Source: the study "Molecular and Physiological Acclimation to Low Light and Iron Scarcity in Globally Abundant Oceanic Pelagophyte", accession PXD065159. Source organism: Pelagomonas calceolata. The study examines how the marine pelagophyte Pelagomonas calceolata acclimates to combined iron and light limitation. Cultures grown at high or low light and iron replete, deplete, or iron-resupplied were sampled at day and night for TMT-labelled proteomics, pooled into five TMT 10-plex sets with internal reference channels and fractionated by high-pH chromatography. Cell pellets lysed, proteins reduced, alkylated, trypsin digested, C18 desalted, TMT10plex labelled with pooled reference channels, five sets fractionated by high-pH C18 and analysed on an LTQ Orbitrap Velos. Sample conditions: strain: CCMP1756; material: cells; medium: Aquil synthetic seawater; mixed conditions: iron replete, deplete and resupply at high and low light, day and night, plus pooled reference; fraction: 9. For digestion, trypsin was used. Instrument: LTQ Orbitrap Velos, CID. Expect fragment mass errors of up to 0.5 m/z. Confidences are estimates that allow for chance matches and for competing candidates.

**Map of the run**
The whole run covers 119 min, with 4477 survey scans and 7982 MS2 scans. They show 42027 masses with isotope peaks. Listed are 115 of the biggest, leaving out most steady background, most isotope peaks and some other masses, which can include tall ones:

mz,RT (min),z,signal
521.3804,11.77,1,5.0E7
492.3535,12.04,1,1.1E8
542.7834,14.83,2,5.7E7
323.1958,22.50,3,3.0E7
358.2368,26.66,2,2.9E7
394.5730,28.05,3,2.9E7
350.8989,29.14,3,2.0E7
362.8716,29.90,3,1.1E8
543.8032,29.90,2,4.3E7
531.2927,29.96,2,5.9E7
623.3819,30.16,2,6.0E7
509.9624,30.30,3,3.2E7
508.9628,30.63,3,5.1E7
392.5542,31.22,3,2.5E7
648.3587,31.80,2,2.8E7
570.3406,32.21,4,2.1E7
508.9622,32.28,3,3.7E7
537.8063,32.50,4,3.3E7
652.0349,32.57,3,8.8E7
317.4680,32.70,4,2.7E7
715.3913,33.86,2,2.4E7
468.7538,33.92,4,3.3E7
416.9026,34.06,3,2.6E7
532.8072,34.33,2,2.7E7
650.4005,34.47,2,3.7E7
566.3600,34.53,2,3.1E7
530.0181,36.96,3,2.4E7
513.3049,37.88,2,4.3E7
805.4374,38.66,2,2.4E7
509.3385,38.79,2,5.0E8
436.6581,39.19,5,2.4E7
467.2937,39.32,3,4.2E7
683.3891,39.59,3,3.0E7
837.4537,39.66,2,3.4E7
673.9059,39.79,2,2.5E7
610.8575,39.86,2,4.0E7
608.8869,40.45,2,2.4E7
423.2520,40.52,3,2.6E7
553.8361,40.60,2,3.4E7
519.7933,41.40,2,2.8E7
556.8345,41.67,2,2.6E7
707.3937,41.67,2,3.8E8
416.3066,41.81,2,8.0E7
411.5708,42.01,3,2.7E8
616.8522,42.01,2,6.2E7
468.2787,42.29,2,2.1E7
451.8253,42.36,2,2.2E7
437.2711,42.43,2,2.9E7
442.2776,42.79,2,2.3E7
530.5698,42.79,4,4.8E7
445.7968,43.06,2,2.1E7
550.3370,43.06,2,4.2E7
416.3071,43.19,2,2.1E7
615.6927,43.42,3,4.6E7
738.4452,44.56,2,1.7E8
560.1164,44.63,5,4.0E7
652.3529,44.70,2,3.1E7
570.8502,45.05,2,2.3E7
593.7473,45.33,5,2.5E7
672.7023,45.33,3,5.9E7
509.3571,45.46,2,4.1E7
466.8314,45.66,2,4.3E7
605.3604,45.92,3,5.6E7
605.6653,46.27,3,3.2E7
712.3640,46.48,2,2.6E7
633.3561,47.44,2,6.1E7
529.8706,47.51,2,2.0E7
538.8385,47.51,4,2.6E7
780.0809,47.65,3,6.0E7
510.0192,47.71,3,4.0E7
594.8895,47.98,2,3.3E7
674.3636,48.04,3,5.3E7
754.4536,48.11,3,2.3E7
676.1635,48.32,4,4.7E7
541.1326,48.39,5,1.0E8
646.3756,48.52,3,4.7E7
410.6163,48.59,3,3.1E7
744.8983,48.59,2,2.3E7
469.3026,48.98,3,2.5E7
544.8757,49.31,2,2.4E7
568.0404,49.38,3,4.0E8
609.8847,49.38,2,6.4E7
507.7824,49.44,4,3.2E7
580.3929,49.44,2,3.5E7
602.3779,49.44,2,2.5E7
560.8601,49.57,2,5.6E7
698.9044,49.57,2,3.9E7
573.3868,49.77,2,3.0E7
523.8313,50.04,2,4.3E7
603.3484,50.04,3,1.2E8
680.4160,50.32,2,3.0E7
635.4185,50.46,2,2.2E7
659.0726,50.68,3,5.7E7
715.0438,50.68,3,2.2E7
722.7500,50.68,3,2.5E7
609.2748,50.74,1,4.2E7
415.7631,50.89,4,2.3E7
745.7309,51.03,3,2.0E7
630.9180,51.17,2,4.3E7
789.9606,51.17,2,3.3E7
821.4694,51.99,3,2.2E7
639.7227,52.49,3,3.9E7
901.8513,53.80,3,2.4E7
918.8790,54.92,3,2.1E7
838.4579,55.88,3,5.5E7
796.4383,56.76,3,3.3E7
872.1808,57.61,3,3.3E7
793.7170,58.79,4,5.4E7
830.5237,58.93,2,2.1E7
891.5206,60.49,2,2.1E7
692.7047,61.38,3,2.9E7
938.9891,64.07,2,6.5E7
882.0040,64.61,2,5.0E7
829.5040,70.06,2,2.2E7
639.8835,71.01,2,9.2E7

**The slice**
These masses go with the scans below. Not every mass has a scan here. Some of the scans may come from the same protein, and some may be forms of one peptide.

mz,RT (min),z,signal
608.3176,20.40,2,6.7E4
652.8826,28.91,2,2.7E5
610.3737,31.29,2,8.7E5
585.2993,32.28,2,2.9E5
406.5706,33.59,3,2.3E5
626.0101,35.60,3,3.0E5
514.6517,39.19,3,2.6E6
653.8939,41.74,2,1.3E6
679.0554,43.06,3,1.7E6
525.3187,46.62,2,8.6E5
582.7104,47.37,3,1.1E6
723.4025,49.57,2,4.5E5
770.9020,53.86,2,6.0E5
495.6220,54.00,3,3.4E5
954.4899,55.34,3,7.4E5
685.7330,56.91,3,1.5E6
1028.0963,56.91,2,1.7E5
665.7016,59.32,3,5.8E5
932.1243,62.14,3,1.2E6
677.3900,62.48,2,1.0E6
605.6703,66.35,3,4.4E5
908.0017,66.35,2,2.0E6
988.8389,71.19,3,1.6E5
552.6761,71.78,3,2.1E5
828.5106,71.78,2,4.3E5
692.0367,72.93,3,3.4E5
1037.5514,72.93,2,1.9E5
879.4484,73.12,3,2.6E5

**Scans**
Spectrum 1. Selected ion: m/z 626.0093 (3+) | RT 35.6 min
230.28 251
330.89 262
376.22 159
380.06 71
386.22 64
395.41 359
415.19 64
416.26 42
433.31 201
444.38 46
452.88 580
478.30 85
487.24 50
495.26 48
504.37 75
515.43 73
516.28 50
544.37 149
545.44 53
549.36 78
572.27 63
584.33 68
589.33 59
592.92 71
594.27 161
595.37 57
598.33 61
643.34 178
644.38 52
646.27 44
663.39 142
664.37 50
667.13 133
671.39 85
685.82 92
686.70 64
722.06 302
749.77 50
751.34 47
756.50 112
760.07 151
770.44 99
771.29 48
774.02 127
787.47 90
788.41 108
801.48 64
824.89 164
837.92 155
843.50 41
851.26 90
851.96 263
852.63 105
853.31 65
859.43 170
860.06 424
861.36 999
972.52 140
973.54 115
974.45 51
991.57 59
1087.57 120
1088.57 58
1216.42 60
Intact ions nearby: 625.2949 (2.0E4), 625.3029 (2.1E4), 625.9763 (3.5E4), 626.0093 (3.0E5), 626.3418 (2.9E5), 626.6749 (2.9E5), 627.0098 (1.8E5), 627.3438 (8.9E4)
Match: (+229.16)-ANEVLTDDEQRK(+229.16)
Assignment confidence: 99%
Identified fragments:
y5++ 452.88
y4++ 395.41
y3++ 330.89
b4 643.34
y1 376.22
b3 or b8++ 544.37
b7 972.52
y9++ 667.13
b8 1087.57
b5 756.50
y11++ 788.41
y2-NH3 515.43
b2 415.19
b8 isotope 1088.57
b4 isotope 644.38

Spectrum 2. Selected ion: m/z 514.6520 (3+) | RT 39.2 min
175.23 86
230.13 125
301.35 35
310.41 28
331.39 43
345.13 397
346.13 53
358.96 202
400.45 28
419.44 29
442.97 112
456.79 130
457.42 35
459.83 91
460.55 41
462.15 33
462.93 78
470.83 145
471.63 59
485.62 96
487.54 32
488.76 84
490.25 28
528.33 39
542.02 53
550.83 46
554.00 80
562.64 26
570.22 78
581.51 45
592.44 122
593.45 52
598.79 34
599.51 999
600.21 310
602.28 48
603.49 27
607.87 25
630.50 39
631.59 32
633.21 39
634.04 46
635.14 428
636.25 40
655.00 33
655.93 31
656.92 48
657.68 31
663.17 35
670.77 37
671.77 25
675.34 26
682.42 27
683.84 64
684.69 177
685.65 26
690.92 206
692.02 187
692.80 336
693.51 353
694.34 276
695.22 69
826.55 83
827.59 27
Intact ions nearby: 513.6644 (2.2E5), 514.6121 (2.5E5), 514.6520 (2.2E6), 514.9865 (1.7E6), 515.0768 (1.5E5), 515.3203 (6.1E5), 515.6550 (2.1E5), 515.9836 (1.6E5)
Match: (+229.16)-EK(+229.16)PVGLDAVR
Assignment confidence: 99%
Identified fragments:
b7++ 599.51
b8++ 635.14
y3 345.13
b2++ or b1 358.96
b9++ 684.69
b4++ 456.79
y9++ 592.44
b5++ 485.62
y1 175.23
y8 826.55
y8 isotope 827.59

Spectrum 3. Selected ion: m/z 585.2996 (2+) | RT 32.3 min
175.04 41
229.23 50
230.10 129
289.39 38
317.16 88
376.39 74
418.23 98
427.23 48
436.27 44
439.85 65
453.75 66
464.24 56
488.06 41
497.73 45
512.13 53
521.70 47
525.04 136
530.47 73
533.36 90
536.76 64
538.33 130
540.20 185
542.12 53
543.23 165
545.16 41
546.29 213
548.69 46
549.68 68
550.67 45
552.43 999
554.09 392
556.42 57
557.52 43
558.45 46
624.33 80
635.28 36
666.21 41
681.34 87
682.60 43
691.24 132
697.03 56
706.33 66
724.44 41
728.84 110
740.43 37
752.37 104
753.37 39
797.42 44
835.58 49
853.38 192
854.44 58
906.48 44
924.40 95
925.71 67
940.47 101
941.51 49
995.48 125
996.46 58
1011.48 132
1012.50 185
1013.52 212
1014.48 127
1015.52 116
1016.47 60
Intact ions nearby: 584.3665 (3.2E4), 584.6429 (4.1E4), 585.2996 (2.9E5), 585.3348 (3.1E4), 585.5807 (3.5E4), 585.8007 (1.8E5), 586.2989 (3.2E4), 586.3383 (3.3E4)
Match: (+229.16)-SFC(+57.02)GATAAR
Assignment confidence: 99%
Identified fragments:
y6 546.29
y8 or b6 853.38
b8 995.48
b5 752.37
y4 418.23
b7 924.40
y3 or b1 317.16
b4 681.34
b3 624.33
y7 706.33
b8 isotope 996.46
b2 464.24
a2 436.27
b7-H2O 906.48
y1 175.04
b5 isotope 753.37

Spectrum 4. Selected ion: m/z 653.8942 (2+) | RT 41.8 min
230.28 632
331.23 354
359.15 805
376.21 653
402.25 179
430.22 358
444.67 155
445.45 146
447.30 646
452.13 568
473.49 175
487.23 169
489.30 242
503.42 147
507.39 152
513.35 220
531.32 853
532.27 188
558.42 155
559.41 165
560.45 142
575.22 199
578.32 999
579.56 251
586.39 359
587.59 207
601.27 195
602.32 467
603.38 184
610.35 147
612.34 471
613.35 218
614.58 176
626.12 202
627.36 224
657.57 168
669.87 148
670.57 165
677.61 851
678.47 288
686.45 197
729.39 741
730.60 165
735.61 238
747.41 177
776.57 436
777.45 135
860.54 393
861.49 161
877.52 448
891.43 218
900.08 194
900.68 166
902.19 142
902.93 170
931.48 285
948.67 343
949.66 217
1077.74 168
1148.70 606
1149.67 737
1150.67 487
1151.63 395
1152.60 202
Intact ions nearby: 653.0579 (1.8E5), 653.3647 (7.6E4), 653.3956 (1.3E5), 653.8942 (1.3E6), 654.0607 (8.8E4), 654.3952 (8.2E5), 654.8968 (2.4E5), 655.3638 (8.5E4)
Match: (+229.16)-EATVVMAK(+229.16)
Assignment confidence: 99%
Identified fragments:
y3 578.32
b3 531.32
b1 359.15
b5 729.39
y1 376.21
y2 447.30
b4-H2O 612.34
y6 877.52
y5 776.57
b6 860.54
b2 430.22
a1 331.23
y7 948.67
b7 931.48
b3-H2O 513.35
b4-H2O isotope 613.35
y7 isotope 949.66
b3 isotope 532.27
a2 402.25
b6 isotope 861.49
a3 503.42
y5 isotope 777.45

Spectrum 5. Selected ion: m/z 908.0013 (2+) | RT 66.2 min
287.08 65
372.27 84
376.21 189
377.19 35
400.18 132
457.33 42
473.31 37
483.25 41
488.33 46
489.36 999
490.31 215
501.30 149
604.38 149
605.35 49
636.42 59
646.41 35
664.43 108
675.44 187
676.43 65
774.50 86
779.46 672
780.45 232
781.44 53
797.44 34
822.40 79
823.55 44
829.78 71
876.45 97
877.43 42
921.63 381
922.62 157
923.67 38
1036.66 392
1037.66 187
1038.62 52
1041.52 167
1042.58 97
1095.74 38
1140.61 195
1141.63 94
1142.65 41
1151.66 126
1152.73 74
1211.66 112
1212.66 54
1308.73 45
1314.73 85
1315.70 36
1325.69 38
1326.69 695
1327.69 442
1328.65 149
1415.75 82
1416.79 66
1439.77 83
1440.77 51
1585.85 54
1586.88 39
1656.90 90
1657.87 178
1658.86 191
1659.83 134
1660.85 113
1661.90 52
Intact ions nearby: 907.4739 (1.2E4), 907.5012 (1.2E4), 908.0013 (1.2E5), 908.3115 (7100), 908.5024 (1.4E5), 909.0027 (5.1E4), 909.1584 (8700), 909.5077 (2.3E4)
Match: (+229.16)-GLTYDDFVADLK(+229.16)
Assignment confidence: 99%
Identified fragments:
y2 489.36
b10 1326.69
b5 779.46
b10 isotope 1327.69
y7 1036.66
y6 921.63
b5 isotope 780.45
y2 isotope 490.31
b8 1140.61
y1 376.21
y4 675.44
y7 isotope 1037.66
b7 1041.52
y6 isotope 922.62
b3 501.30
y3 604.38
b2 400.18
y8 1151.66
b9 1211.66
b4 664.43
b6-H2O 876.45
b7 isotope 1042.58
b8 isotope 1141.63
y5 774.50
y9 1314.73
a2 372.27
b11 1439.77
y10 1415.75
y8 isotope 1152.73
y10 isotope 1416.79
y4 isotope 676.43
b1 287.08
a4 636.42
b9 isotope 1212.66
b11 isotope 1440.77
y3 isotope 605.35
b10-H2O 1308.73
b6-H2O isotope 877.43
b3-H2O 483.25
a3 473.31
y9 isotope 1315.70
b4-H2O 646.41
y1 isotope 377.19

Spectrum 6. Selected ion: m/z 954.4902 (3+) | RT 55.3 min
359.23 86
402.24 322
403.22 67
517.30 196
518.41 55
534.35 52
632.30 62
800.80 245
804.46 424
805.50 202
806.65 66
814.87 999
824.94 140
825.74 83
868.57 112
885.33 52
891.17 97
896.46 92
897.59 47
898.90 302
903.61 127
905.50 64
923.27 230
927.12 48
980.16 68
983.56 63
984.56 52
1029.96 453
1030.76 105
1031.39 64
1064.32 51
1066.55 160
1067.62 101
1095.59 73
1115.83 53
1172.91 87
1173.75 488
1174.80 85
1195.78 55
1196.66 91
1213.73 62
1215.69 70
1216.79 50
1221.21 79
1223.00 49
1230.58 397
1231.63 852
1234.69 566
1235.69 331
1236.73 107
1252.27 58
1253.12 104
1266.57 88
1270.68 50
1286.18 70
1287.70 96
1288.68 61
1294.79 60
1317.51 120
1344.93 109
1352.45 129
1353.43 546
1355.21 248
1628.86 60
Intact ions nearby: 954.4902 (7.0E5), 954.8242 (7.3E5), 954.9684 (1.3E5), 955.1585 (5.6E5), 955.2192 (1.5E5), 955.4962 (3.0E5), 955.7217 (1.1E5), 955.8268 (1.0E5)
Match: (+229.16)-ELC(+57.02)GDVYFGK(+229.16)PAGIYTDDAGVR
Assignment confidence: 99%
Identified fragments:
b10++ 814.87
y12 1234.69
y17++ 1029.96
b5 804.46
b18++ 1230.58
y12 isotope 1235.69
y4 402.24
y15++ or b12++ 898.90
b5 isotope 805.50
y5 517.30
y10 or b7 1066.55
y14++ 824.94
b6 903.61
y8 896.46
b19++ 1266.57
b17++ 1172.91
b1 359.23
y16++ 980.16
y4 isotope 403.22
b14++ 983.56
b8 1213.73
b20++ 1294.79
y21++ 1252.27
y20++ 1195.78
y5 isotope 518.41
b9 1270.68
b13++ 927.12
y8 isotope 897.59

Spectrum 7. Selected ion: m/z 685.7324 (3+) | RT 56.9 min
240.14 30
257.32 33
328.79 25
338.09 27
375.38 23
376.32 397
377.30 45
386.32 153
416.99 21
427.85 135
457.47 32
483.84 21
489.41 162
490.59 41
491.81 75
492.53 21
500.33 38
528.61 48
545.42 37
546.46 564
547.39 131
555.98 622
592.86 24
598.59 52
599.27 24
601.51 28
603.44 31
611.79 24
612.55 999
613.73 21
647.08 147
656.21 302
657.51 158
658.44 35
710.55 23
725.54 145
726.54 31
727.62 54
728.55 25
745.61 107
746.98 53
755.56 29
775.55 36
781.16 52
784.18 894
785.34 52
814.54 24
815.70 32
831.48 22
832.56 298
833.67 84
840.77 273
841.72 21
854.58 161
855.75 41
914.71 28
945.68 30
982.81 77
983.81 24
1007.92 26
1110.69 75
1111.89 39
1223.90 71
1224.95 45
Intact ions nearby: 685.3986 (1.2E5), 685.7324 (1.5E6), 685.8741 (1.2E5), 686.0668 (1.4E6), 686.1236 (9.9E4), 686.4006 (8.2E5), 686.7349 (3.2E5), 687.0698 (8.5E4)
Match: (+229.16)-GVPELEQQISAQGLK(+229.16)
Assignment confidence: 99%
Identified fragments:
b9++ 612.55
b13++ 784.18
b8++ 555.98
y3 546.46
y1 376.32
b10++ 656.21
y6 832.56
b14++ 840.77
y2 489.41
b6 854.58
b2 386.32
b10-H2O++ 647.08
b5 725.54
b6++ 427.85
y3 isotope 547.39
y5 745.61
y6 isotope 833.67
b8 1110.69
b7++ 491.81
b9 1223.90
y1 isotope 377.30
b9 isotope 1224.95
y2 isotope 490.59
b6 isotope 855.75
b8 isotope 1111.89
b5 isotope 726.54
b9-H2O++ 603.44
y7 945.68
b12++ 755.56
y9++ 601.51
y6-H2O 814.54

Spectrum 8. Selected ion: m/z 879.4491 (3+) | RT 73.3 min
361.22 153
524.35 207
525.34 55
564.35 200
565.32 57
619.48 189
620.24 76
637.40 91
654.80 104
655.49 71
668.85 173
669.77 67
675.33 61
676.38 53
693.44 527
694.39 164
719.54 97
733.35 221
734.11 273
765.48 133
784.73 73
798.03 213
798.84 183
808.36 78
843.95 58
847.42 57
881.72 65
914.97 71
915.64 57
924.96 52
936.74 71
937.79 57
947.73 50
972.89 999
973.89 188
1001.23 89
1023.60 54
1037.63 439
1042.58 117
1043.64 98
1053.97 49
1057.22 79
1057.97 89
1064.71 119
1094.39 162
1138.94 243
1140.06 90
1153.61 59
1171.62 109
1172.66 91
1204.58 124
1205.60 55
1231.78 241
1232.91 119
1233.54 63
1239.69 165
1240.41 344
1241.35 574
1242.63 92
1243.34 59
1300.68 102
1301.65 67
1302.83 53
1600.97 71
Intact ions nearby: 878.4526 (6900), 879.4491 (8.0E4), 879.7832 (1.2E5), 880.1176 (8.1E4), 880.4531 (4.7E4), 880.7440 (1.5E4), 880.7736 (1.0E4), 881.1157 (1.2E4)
Match: (+229.16)-MYIQDK(+229.16)VEEYADEIFER
Assignment confidence: 99%
Identified fragments:
b12++ 972.89
y5 693.44
y16++ 1138.94
b16++ 1231.78
b8++ 733.35
b9++ 798.03
b2 524.35
y4 564.35
b6++ or b3-H2O 619.48
b7++ 668.85
y5 isotope 694.39
b1 361.22
b4 765.48
y8 1042.58
y9 1171.62
y10 1300.68
y8 isotope 1043.64
b3 637.40
y9 isotope 1172.66
y15++ 1057.22
y6 808.36
y13++ 936.74
b11++ 914.97
y10 isotope 1301.65
y5-H2O 675.33
y9-H2O 1153.61
y4 isotope 565.32
b2 isotope 525.34

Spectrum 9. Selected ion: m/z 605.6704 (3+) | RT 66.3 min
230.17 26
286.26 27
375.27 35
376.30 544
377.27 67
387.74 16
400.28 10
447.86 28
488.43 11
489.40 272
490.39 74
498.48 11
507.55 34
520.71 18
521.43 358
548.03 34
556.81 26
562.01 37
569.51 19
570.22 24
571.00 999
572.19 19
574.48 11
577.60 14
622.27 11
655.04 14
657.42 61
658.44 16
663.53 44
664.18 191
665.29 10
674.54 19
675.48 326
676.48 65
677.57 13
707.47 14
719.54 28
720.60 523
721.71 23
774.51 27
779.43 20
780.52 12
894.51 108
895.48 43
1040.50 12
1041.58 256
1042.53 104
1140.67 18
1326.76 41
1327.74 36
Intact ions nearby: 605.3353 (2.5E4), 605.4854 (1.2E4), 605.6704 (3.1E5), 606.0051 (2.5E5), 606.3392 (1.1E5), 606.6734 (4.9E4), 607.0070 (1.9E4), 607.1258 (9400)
The same neutral mass as scan 5, in a different charge state and at about the same time. Recurring here: scan 5's b5, b7, b8, b10, y1, y2, y4 and y5.
Match: (+229.16)-GLTYDDFVADLK(+229.16)
Assignment confidence: 99%
Identified fragments:
b8++ 571.00
y1 376.30
b11++ 720.60
b7++ 521.43
y4 675.48
y2 489.40
b7 1041.58
b10++ 664.18
b6 894.51
b7 isotope 1042.53
y2 isotope 490.39
y1 isotope 377.27
y4 isotope 676.48
y4-H2O 657.42
b6 isotope 895.48
b10 1326.76
b8-H2O++ 562.01
b10 isotope 1327.74
b6++ 447.86
y5 774.51
b5 779.43
b8 1140.67
y4-H2O isotope 658.44
b5 isotope 780.52
b2 400.28

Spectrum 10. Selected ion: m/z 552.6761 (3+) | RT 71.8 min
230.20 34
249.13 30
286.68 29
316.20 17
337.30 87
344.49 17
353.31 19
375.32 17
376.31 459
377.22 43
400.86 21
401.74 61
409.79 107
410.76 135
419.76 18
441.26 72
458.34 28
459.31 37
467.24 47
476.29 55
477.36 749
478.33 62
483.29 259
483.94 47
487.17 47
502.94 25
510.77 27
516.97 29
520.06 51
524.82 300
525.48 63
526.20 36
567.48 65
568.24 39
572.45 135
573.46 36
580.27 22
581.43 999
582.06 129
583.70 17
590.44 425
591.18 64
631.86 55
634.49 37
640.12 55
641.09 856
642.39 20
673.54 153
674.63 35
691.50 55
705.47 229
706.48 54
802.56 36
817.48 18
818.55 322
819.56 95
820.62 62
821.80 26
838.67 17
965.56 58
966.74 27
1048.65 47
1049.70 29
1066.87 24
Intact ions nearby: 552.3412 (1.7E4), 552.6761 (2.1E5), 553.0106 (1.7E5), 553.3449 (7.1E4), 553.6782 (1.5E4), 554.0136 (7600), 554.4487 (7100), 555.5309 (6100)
Match: (+229.16)-AYLGALFTLTK(+229.16)
Assignment confidence: 99%
Identified fragments:
b9-H2O++ 581.43
b10++ 641.09
y2 477.36
y1 376.31
y3 590.44
b6 818.55
b8-H2O++ 524.82
b7++ 483.29
b5 705.47
y4-H2O 673.54
y3-H2O 572.45
y5-H2O++ 410.76
b6++ 409.79
b6 isotope 819.56
y4-H2O++ 337.30
y2 isotope 478.33
b7 965.56
y6++ 476.29
y4 691.50
b5 isotope 706.48
b8-H2O 1048.65
y1 isotope 377.22
y2-H2O 459.31
b4 634.49
y4-H2O isotope 674.63
b8-H2O isotope 1049.70
b7 isotope 966.74

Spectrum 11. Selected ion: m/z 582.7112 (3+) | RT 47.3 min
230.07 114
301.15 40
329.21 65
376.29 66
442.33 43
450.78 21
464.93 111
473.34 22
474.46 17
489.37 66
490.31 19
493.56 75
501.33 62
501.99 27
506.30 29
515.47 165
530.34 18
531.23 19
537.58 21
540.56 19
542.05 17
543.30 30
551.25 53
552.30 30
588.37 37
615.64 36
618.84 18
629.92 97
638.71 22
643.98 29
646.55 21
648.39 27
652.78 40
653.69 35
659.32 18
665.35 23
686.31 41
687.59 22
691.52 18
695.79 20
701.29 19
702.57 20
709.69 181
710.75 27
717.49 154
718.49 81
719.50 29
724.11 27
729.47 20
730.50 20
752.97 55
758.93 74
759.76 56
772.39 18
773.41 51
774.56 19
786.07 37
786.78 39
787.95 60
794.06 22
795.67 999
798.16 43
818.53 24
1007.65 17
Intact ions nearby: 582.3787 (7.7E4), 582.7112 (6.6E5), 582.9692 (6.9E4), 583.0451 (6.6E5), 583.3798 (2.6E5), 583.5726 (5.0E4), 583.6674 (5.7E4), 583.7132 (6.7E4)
Match: (+229.16)-VIEK(+229.16)TPMLK(+229.16)
Assignment confidence: 95%
Identified fragments:
y8++ 709.69
b5++ 515.47
y4 717.49
b4++ 464.93
y4 isotope 718.49
y1 376.29
y2 489.37
b1 329.21
b2 442.33
y6++ 588.37
y5 818.53
y2 isotope 490.31

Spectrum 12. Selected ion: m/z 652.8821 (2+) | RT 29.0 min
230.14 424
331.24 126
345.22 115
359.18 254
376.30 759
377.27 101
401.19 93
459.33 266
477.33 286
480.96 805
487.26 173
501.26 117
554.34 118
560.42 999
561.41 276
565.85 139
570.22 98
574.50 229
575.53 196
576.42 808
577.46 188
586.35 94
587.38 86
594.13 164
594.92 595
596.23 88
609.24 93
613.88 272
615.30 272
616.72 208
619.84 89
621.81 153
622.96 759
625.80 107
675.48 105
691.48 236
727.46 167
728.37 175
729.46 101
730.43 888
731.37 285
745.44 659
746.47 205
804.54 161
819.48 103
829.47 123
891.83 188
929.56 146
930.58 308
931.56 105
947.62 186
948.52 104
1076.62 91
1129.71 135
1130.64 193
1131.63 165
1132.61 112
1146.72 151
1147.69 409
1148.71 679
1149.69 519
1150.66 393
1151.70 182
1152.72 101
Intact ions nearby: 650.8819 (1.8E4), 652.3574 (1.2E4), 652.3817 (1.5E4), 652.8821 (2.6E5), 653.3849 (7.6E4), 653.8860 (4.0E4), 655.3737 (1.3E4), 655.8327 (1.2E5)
Match: (+229.16)-DREDAIK(+229.16)
Assignment confidence: 65%
Identified fragments:
y3 560.42
y6++ 480.96
y1 376.30
b4 745.44
y3 isotope 561.41
y1-NH3 359.18
b4 isotope 746.47
b4-NH3 728.37
b4-H2O 727.46
y5 804.54
b6 929.56
b2 501.26
b1 345.22
y4 675.48
y1 isotope 377.27
b4-NH3 isotope 729.46

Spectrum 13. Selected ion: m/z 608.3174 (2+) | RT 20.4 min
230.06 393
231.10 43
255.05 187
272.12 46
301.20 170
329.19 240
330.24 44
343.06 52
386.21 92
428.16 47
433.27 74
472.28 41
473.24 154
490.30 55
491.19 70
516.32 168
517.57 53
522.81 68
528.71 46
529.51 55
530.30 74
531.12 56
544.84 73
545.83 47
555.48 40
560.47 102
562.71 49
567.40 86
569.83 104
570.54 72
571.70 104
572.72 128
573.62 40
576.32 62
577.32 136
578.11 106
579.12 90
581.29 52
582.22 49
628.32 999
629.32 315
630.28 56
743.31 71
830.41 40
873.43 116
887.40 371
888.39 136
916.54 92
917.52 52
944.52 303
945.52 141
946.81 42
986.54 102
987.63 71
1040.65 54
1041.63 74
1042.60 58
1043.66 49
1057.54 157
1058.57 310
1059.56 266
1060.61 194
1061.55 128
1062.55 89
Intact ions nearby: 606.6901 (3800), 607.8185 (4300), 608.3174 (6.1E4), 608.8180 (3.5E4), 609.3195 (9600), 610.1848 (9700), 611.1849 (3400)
Match: (+229.16)-VGSDGGGGGAPR
Assignment confidence: 99%
Identified fragments:
y8 628.32
y11 887.40
y8 isotope 629.32
b10 944.52
b1 329.19
y2-NH3 255.05
a1 301.20
b3 473.24
b10 isotope 945.52
y11 isotope 888.39
b9 873.43
b2 386.21
b11 1041.63
y9 743.31
b11 isotope 1042.60
y2 272.12
y10 830.41

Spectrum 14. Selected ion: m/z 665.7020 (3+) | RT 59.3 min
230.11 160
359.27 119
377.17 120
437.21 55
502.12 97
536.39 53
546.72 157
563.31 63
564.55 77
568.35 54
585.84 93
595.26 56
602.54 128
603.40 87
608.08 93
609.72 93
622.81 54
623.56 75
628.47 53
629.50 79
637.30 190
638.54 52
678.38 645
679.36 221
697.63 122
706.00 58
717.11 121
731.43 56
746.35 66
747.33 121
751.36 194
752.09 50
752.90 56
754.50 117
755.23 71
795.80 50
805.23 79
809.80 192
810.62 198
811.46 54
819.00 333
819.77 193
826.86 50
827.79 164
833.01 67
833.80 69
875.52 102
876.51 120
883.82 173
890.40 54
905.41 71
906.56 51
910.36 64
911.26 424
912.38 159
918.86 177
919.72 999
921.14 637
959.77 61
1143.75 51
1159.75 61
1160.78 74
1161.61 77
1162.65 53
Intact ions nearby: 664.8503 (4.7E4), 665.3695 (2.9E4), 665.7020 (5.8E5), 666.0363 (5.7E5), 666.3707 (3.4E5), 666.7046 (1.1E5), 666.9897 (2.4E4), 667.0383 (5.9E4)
Match: (+229.16)-FWDLNMK(+229.16)NEIAR
Assignment confidence: 99%
Identified fragments:
b3 678.38
b11++ 911.26
b9++ 819.00
b3 isotope 679.36
y11++ or b9-H2O++ 809.80
y5 602.54
b7++ 697.63
y10++ 717.11
b1 377.17
y3 359.27
b8++ 754.50
b10++ 875.52
b5 905.41
b2 563.31
y6 959.77
b5 isotope 906.56

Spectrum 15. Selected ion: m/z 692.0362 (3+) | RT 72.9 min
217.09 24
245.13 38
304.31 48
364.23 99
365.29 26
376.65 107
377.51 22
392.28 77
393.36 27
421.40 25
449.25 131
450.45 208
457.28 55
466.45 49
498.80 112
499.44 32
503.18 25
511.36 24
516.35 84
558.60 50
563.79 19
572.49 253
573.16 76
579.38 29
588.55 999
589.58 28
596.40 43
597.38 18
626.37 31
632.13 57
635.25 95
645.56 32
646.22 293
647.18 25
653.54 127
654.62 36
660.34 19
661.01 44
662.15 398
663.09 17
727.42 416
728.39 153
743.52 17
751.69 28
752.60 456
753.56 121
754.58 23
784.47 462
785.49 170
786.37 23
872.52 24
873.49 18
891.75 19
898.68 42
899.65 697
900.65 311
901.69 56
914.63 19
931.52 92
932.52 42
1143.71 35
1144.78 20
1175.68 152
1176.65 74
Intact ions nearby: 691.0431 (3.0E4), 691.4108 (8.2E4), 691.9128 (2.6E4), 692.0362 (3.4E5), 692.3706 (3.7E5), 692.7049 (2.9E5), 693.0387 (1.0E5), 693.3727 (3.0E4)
Match: (+229.16)-GGIPVVFPFFGPNPDER
Assignment confidence: 99%
Identified fragments:
y10++ 588.55
b7 899.65
y7 784.47
b6 752.60
y6 727.42
y11++ 662.15
b7 isotope 900.65
b10++ 646.22
b9++ 572.49
b7++ 450.45
y7 isotope 785.49
y6 isotope 728.39
y10 1175.68
b5 653.54
b6 isotope 753.56
b8++ 498.80
y6++ 364.23
y8 931.52
y4 516.35
y10 isotope 1176.65
y8++ 466.45
y2 304.31
y8 isotope 932.52
b5 isotope 654.62
b9 1143.71
y10-H2O++ 579.38
b9 isotope 1144.78

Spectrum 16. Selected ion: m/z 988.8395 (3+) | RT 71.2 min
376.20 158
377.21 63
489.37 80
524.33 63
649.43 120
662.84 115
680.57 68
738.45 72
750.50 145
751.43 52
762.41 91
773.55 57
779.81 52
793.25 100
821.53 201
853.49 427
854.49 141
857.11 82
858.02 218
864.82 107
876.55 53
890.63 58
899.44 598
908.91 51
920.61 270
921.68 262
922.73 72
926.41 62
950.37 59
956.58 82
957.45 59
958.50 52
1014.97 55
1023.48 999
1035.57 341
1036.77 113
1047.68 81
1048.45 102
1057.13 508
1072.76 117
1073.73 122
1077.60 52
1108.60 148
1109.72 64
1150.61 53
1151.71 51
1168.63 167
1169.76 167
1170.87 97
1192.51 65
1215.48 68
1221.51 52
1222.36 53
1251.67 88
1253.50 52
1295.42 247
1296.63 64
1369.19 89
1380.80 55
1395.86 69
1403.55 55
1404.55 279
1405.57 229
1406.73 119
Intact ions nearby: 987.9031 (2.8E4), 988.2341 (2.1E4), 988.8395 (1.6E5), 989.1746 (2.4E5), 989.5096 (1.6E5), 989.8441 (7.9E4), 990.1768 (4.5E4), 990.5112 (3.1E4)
Match: (+229.16)-FFTLDEADRFIETDDVATC(+57.02)LK(+229.16)
Assignment confidence: 99%
Identified fragments:
b15++ 1023.48
b5 853.49
y7 1035.57
y6 920.61
b20++ 1295.42
y5 821.53
b8 1168.63
y1 or y4++ 376.20
y4 750.50
b5 isotope 854.49
y3 649.43
b16++ 1072.76
b9++ 662.84
y7 isotope 1036.77
b11++ 793.25
y9 1251.67
y14++ or b14-H2O++ 956.58
y16-H2O++ 1047.68
y2 489.37
b4 738.45
b2 524.33
y10 1380.80
y4 isotope 751.43

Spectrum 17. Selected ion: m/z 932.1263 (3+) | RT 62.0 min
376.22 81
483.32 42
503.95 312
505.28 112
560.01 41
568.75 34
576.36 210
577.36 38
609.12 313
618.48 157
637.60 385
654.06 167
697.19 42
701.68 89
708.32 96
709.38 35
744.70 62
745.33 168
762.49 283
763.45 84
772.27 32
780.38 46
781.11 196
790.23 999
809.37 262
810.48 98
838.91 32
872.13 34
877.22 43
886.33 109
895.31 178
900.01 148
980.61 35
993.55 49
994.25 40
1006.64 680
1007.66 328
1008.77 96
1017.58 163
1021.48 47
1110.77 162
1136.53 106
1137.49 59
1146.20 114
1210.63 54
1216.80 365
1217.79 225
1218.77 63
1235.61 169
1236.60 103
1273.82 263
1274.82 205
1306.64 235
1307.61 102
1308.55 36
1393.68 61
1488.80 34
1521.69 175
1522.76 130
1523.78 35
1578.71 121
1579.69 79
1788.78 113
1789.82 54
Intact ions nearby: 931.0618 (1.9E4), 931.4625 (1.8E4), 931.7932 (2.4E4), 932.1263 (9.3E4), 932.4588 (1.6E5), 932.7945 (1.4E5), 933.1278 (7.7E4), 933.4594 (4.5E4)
Match: (+229.16)-C(+57.02)TGC(+57.02)TPDDVASQGPLPFWAEK(+229.16)
Assignment confidence: 99%
Identified fragments:
b13++ 790.23
y6 1006.64
y9++ 637.60
y8 1216.80
y6 isotope 1007.66
y8++ 609.12
y6++ 503.95
y4 762.49
y9 1273.82
b5 809.37
b10 1306.64
y8 isotope 1217.79
y3 576.36
y9 isotope 1274.82
b15++ 895.31
b12 1521.69
b9 1235.61
y11++ or y4-NH3 745.33
b10++ 654.06
b9++ 618.48
b12 isotope 1522.76
b13 1578.71
b15 1788.78
y2 505.28
b8 1136.53
b9 isotope 1236.60
b10 isotope 1307.61
b5 isotope 810.48
b4 708.32
y10++ 701.68
y4 isotope 763.45
y1 376.22
b13 isotope 1579.69
b11 1393.68
b8 isotope 1137.49
b15 isotope 1789.82
b7 1021.48
y3 isotope 577.36
b4 isotope 709.38
y11 1488.80

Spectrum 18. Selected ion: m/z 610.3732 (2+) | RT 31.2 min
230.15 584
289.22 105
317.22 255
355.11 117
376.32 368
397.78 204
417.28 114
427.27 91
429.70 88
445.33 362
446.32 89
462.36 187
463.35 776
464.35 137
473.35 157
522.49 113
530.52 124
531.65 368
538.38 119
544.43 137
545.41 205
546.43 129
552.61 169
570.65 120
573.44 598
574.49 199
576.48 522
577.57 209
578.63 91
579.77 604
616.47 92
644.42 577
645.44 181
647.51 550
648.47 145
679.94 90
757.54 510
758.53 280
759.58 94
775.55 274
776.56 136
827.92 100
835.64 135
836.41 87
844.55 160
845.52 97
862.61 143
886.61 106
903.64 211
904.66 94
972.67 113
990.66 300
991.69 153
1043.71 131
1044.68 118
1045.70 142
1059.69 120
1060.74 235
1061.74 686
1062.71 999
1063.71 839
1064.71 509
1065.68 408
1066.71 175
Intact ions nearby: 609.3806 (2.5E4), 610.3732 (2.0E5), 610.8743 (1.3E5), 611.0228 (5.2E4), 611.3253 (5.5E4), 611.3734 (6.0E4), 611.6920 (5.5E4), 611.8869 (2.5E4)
Match: (+229.16)-SQQALSK(+229.16)
Assignment confidence: 99%
Identified fragments:
y2 463.35
b3 573.44
b4 644.42
y4 647.51
y3 576.48
b5 757.54
y1 376.32
b2 445.33
y5 775.55
b1 317.22
y6 903.64
y3 isotope 577.57
a3 545.41
b3 isotope 574.49
b4 isotope 645.44
b6 844.55
y4 isotope 648.47
y2 isotope 464.35
y5 isotope 776.56
a2 417.28
y6-NH3 886.61
a1 289.22
b6 isotope 845.52
y6 isotope 904.66
a4 616.47
b2-H2O 427.27

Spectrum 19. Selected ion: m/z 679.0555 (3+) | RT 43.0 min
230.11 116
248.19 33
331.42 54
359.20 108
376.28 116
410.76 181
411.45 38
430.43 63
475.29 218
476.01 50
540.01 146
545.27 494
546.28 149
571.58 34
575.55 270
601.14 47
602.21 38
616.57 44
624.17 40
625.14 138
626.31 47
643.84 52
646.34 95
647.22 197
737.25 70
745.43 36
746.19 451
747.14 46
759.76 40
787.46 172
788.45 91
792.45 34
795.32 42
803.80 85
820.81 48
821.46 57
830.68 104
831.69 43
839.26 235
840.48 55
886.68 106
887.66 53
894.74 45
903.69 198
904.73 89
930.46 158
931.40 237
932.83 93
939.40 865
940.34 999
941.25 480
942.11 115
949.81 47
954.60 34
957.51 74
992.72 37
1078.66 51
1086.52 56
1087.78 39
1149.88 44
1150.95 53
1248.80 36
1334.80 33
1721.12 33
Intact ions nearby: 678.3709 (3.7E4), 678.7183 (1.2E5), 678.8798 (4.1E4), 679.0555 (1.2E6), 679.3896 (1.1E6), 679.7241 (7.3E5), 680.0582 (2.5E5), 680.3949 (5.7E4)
Match: (+229.16)-EADEIVAEESK(+229.16)K(+229.16)
Assignment confidence: 99%
Identified fragments:
b3 545.27
y9++ 746.19
y6++ 575.55
y11++ 839.26
y4++ 475.29
y3++ 410.76
b5 787.46
b3 isotope 546.28
y5++ 540.01
y7++ 625.14
y1 376.28
b1 359.20
b11++ 830.68
a4 646.34
b5 isotope 788.45
y10++ 803.80
b7 957.51
b11-H2O++ 821.46
b8 1086.52
y5 1078.66
y7 1248.80

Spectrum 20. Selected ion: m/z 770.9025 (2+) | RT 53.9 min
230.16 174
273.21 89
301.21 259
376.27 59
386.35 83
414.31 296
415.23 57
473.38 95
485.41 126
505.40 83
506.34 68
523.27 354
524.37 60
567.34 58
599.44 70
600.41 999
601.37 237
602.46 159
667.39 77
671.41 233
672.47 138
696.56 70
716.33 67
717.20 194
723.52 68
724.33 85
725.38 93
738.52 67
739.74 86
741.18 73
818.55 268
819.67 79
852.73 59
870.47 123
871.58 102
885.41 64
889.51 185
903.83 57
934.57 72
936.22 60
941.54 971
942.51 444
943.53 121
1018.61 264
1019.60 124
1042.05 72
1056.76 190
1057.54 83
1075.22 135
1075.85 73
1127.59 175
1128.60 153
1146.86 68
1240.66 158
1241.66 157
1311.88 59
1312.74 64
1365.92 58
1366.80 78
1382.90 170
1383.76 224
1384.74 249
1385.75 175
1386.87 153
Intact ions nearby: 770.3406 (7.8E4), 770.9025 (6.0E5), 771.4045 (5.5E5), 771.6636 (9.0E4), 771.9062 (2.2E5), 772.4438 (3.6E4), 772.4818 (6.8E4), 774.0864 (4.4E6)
Match: (+229.16)-ALADAFAEQGYR
Assignment confidence: 99%
Identified fragments:
b4 600.41
y8 941.54
y8 isotope 942.51
y4 523.27
b2 414.31
b6 818.55
b8 1018.61
b1 301.21
b4 isotope 601.37
b5 671.41
b7 889.51
y10 1127.59
y11 1240.66
b3 485.41
b8 isotope 1019.60
y7 870.47
a1 273.21
y4-H2O 505.40
a2 386.35
b6 isotope 819.67
b11 1366.80
y6 723.52
y4 isotope 524.37
b2 isotope 415.23

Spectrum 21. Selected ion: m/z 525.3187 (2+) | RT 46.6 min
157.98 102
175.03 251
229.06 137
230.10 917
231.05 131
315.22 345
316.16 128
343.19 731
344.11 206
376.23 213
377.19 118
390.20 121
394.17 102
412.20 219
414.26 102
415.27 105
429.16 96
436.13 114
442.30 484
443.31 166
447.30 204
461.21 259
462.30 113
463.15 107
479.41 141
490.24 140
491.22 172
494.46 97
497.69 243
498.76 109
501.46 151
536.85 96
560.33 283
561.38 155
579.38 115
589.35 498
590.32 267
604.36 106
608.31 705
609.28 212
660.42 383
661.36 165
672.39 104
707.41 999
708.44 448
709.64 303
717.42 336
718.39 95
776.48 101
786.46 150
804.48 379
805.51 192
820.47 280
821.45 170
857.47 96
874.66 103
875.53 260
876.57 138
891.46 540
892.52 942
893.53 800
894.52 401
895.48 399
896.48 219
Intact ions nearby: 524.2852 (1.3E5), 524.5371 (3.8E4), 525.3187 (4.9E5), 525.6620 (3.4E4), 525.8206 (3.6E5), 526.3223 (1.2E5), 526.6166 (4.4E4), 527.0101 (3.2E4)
Match: (+229.16)-LVFAGSAR
Assignment confidence: 99%
Identified fragments:
y7 707.41
b1 343.19
y6 608.31
b3 589.35
b2 442.30
y7 isotope 708.44
b4 660.42
b6 804.48
a1 315.22
b5 717.42
b7 875.53
y5 461.21
y1 175.03
y6 isotope 609.28
b6 isotope 805.51
b2 isotope 443.31
b4 isotope 661.36
b6-H2O 786.46
b7 isotope 876.57
y2-NH3 229.06
y4 390.20
a2 414.26
a6 776.48
b7-H2O 857.47
b5 isotope 718.39

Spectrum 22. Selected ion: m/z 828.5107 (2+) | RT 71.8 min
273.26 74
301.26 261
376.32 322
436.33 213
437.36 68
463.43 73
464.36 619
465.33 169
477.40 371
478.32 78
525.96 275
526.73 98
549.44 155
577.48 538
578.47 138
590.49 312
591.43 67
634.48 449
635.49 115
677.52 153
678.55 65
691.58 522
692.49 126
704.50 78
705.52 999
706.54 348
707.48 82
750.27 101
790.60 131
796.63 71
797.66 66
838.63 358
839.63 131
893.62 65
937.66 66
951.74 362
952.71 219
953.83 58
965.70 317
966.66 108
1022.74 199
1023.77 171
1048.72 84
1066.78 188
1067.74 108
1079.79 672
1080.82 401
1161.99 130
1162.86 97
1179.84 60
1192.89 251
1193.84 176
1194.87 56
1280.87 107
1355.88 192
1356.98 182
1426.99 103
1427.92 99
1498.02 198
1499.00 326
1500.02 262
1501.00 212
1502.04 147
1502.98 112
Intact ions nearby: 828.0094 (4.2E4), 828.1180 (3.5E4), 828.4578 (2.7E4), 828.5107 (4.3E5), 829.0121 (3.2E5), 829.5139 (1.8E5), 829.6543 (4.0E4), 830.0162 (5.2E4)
The same neutral mass as scan 10, in a different charge state and at about the same time. Recurring here: that scan's b4, b5, b7, y1, y2, y3 and y4.
Match: (+229.16)-AYLGALFTLTK(+229.16)
Assignment confidence: 99%
Identified fragments:
b5 705.52
y8 1079.79
b2 464.36
b3 577.48
y4 691.58
b4 634.48
y8 isotope 1080.82
y2 477.40
y6 951.74
y5 838.63
b5 isotope 706.54
y1 376.32
b7 965.70
y3 590.49
b1 301.26
y9 1192.89
y6 isotope 952.71
a2 436.33
y7 1022.74
y10 1355.88
b8 1066.78
y10 isotope 1356.98
y9 isotope 1193.84
b2 isotope 465.33
a3 549.44
a5 677.52
b3 isotope 578.47
a6 790.60
y5 isotope 839.63
y4 isotope 692.49
b4 isotope 635.49
b7 isotope 966.66
b8 isotope 1067.74
b10 1280.87
b8-H2O 1048.72
y2 isotope 478.32
a1 273.26
y3 isotope 591.43
a7 937.66
b9 1179.84

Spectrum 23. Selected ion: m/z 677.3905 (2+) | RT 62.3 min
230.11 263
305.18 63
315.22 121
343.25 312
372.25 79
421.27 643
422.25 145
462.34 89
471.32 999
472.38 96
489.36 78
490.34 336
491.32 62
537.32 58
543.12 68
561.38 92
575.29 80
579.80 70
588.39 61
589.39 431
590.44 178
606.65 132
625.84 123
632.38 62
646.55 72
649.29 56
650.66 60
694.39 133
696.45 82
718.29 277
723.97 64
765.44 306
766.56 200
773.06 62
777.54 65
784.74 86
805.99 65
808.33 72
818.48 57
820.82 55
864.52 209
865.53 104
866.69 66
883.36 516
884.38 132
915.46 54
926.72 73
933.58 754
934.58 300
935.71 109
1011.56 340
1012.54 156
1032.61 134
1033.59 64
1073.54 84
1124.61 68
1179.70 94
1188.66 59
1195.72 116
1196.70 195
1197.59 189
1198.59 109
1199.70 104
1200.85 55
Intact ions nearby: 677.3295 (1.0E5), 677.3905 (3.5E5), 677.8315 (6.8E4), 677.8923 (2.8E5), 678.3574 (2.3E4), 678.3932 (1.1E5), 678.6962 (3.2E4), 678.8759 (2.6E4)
Match: (+229.16)-LFVAGTDVFR
Assignment confidence: 99%
Identified fragments:
b7 933.58
y3 421.27
b3 589.39
y9 1011.56
b2 490.34
b1 343.25
y7 765.44
b7 isotope 934.58
y8 864.52
b3 isotope 590.44
y9 isotope 1012.54
y3 isotope 422.25
b8 1032.61
y6 694.39
a1 315.22
y8 isotope 865.53
b9 1179.70
a3 561.38
a2 462.34
b8 isotope 1033.59
y2-NH3 305.18
b2 isotope 491.32
a4 632.38
b6 818.48
b7-H2O 915.46

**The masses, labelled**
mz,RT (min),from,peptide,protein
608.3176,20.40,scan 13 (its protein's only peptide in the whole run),(+229.16)-VGSDGGGGGAPR,Protein kinase domain-containing protein (A0A8J2SSD0) (rests on one peptide)
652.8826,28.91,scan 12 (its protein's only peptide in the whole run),(+229.16)-DREDAIK(+229.16) (uncertain),"Carboxymuconolactone decarboxylase-like domain-containing protein (A0A7S3ZL55), if the peptide is right (rests on one peptide)"
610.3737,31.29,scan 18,(+229.16)-SQQALSK(+229.16),Uncharacterized protein (A0A8J2WSR2)
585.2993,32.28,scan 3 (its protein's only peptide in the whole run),(+229.16)-SFC(+57.02)GATAAR,Class I SAM-dependent methyltransferase (A0A8J2SWP1) (rests on one peptide)
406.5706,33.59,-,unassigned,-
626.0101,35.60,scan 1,(+229.16)-ANEVLTDDEQRK(+229.16),J domain-containing protein (A0A8J2S7K2)
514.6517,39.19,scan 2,(+229.16)-EK(+229.16)PVGLDAVR,Uncharacterized protein (A0A8J2WSR2)
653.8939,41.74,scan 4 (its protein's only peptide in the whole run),(+229.16)-EATVVMAK(+229.16),HMG box domain-containing protein (A0A8J2SKJ4) (rests on one peptide)
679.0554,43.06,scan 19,(+229.16)-EADEIVAEESK(+229.16)K(+229.16),J domain-containing protein (A0A8J2S7K2)
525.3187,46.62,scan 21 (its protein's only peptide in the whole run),(+229.16)-LVFAGSAR,Uncharacterized protein (A0A8J2WPZ4) (rests on one peptide)
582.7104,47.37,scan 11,(+229.16)-VIEK(+229.16)TPMLK(+229.16),60S ribosomal protein L6 (A0A8J2S765)
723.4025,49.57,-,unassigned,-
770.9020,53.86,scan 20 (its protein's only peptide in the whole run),(+229.16)-ALADAFAEQGYR,Dienelactone hydrolase domain-containing protein (A0A8J2SQK2) (rests on one peptide)
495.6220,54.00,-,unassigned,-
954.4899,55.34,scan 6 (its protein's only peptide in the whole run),(+229.16)-ELC(+57.02)GDVYFGK(+229.16)PAGIYTDDAGVR,3-isopropylmalate dehydrogenase (A0A8J2SN30) (rests on one peptide)
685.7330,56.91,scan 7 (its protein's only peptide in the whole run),(+229.16)-GVPELEQQISAQGLK(+229.16),aspartate--tRNA ligase (A0A8J2WHJ6) (rests on one peptide)
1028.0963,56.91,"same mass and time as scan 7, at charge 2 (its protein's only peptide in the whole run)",(+229.16)-GVPELEQQISAQGLK(+229.16),aspartate--tRNA ligase (A0A8J2WHJ6) (rests on one peptide)
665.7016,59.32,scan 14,(+229.16)-FWDLNMK(+229.16)NEIAR,Anaphase-promoting complex subunit 4 WD40 domain-containing protein (A0A7S4A4I2)
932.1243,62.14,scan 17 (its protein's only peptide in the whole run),(+229.16)-C(+57.02)TGC(+57.02)TPDDVASQGPLPFWAEK(+229.16),Uncharacterized protein (A0A8J2SMJ2) (rests on one peptide)
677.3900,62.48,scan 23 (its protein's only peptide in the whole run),(+229.16)-LFVAGTDVFR,Pyruvate kinase (A0A7S4E471) (rests on one peptide)
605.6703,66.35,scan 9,(+229.16)-GLTYDDFVADLK(+229.16),ferredoxin--NADP(+) reductase (A0A8J2SVJ3)
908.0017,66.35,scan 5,(+229.16)-GLTYDDFVADLK(+229.16),ferredoxin--NADP(+) reductase (A0A8J2SVJ3)
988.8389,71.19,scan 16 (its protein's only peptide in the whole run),(+229.16)-FFTLDEADRFIETDDVATC(+57.02)LK(+229.16),DEAD box protein 1 (A0A8J2X6A9) (rests on one peptide)
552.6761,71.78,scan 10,(+229.16)-AYLGALFTLTK(+229.16),60S ribosomal protein L6 (A0A8J2S765)
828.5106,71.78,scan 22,(+229.16)-AYLGALFTLTK(+229.16),60S ribosomal protein L6 (A0A8J2S765)
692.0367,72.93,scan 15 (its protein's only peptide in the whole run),(+229.16)-GGIPVVFPFFGPNPDER,glucose-6-phosphate 1-epimerase (A0A8J2SNR1) (rests on one peptide)
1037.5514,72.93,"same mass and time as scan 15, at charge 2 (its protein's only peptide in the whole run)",(+229.16)-GGIPVVFPFFGPNPDER,glucose-6-phosphate 1-epimerase (A0A8J2SNR1) (rests on one peptide)
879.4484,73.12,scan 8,(+229.16)-MYIQDK(+229.16)VEEYADEIFER,a variant or close relative of ferredoxin--NADP(+) reductase (A0A8J2SVJ3)

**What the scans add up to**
- Scans 1 and 19: 2 peptides of J domain-containing protein (PECAL_1P10790, A0A8J2S7K2). These scans cover residues 81-92 and 169-180 of its 332 residues.
- Scans 2 and 18: 2 peptides of Uncharacterized protein (PECAL_6P09880, A0A8J2WSR2). These scans cover residues 63-69 and 132-141 of its 169 residues.
- Scans 5, 8 and 9: 2 peptides of ferredoxin--NADP(+) reductase (PECAL_5P26890, A0A8J2SVJ3) or of its close relatives.
- Scans 10, 11 and 22: 2 peptides of 60S ribosomal protein L6 (PECAL_1P32200, A0A8J2S765). These scans cover residues 161-180 of its 189 residues.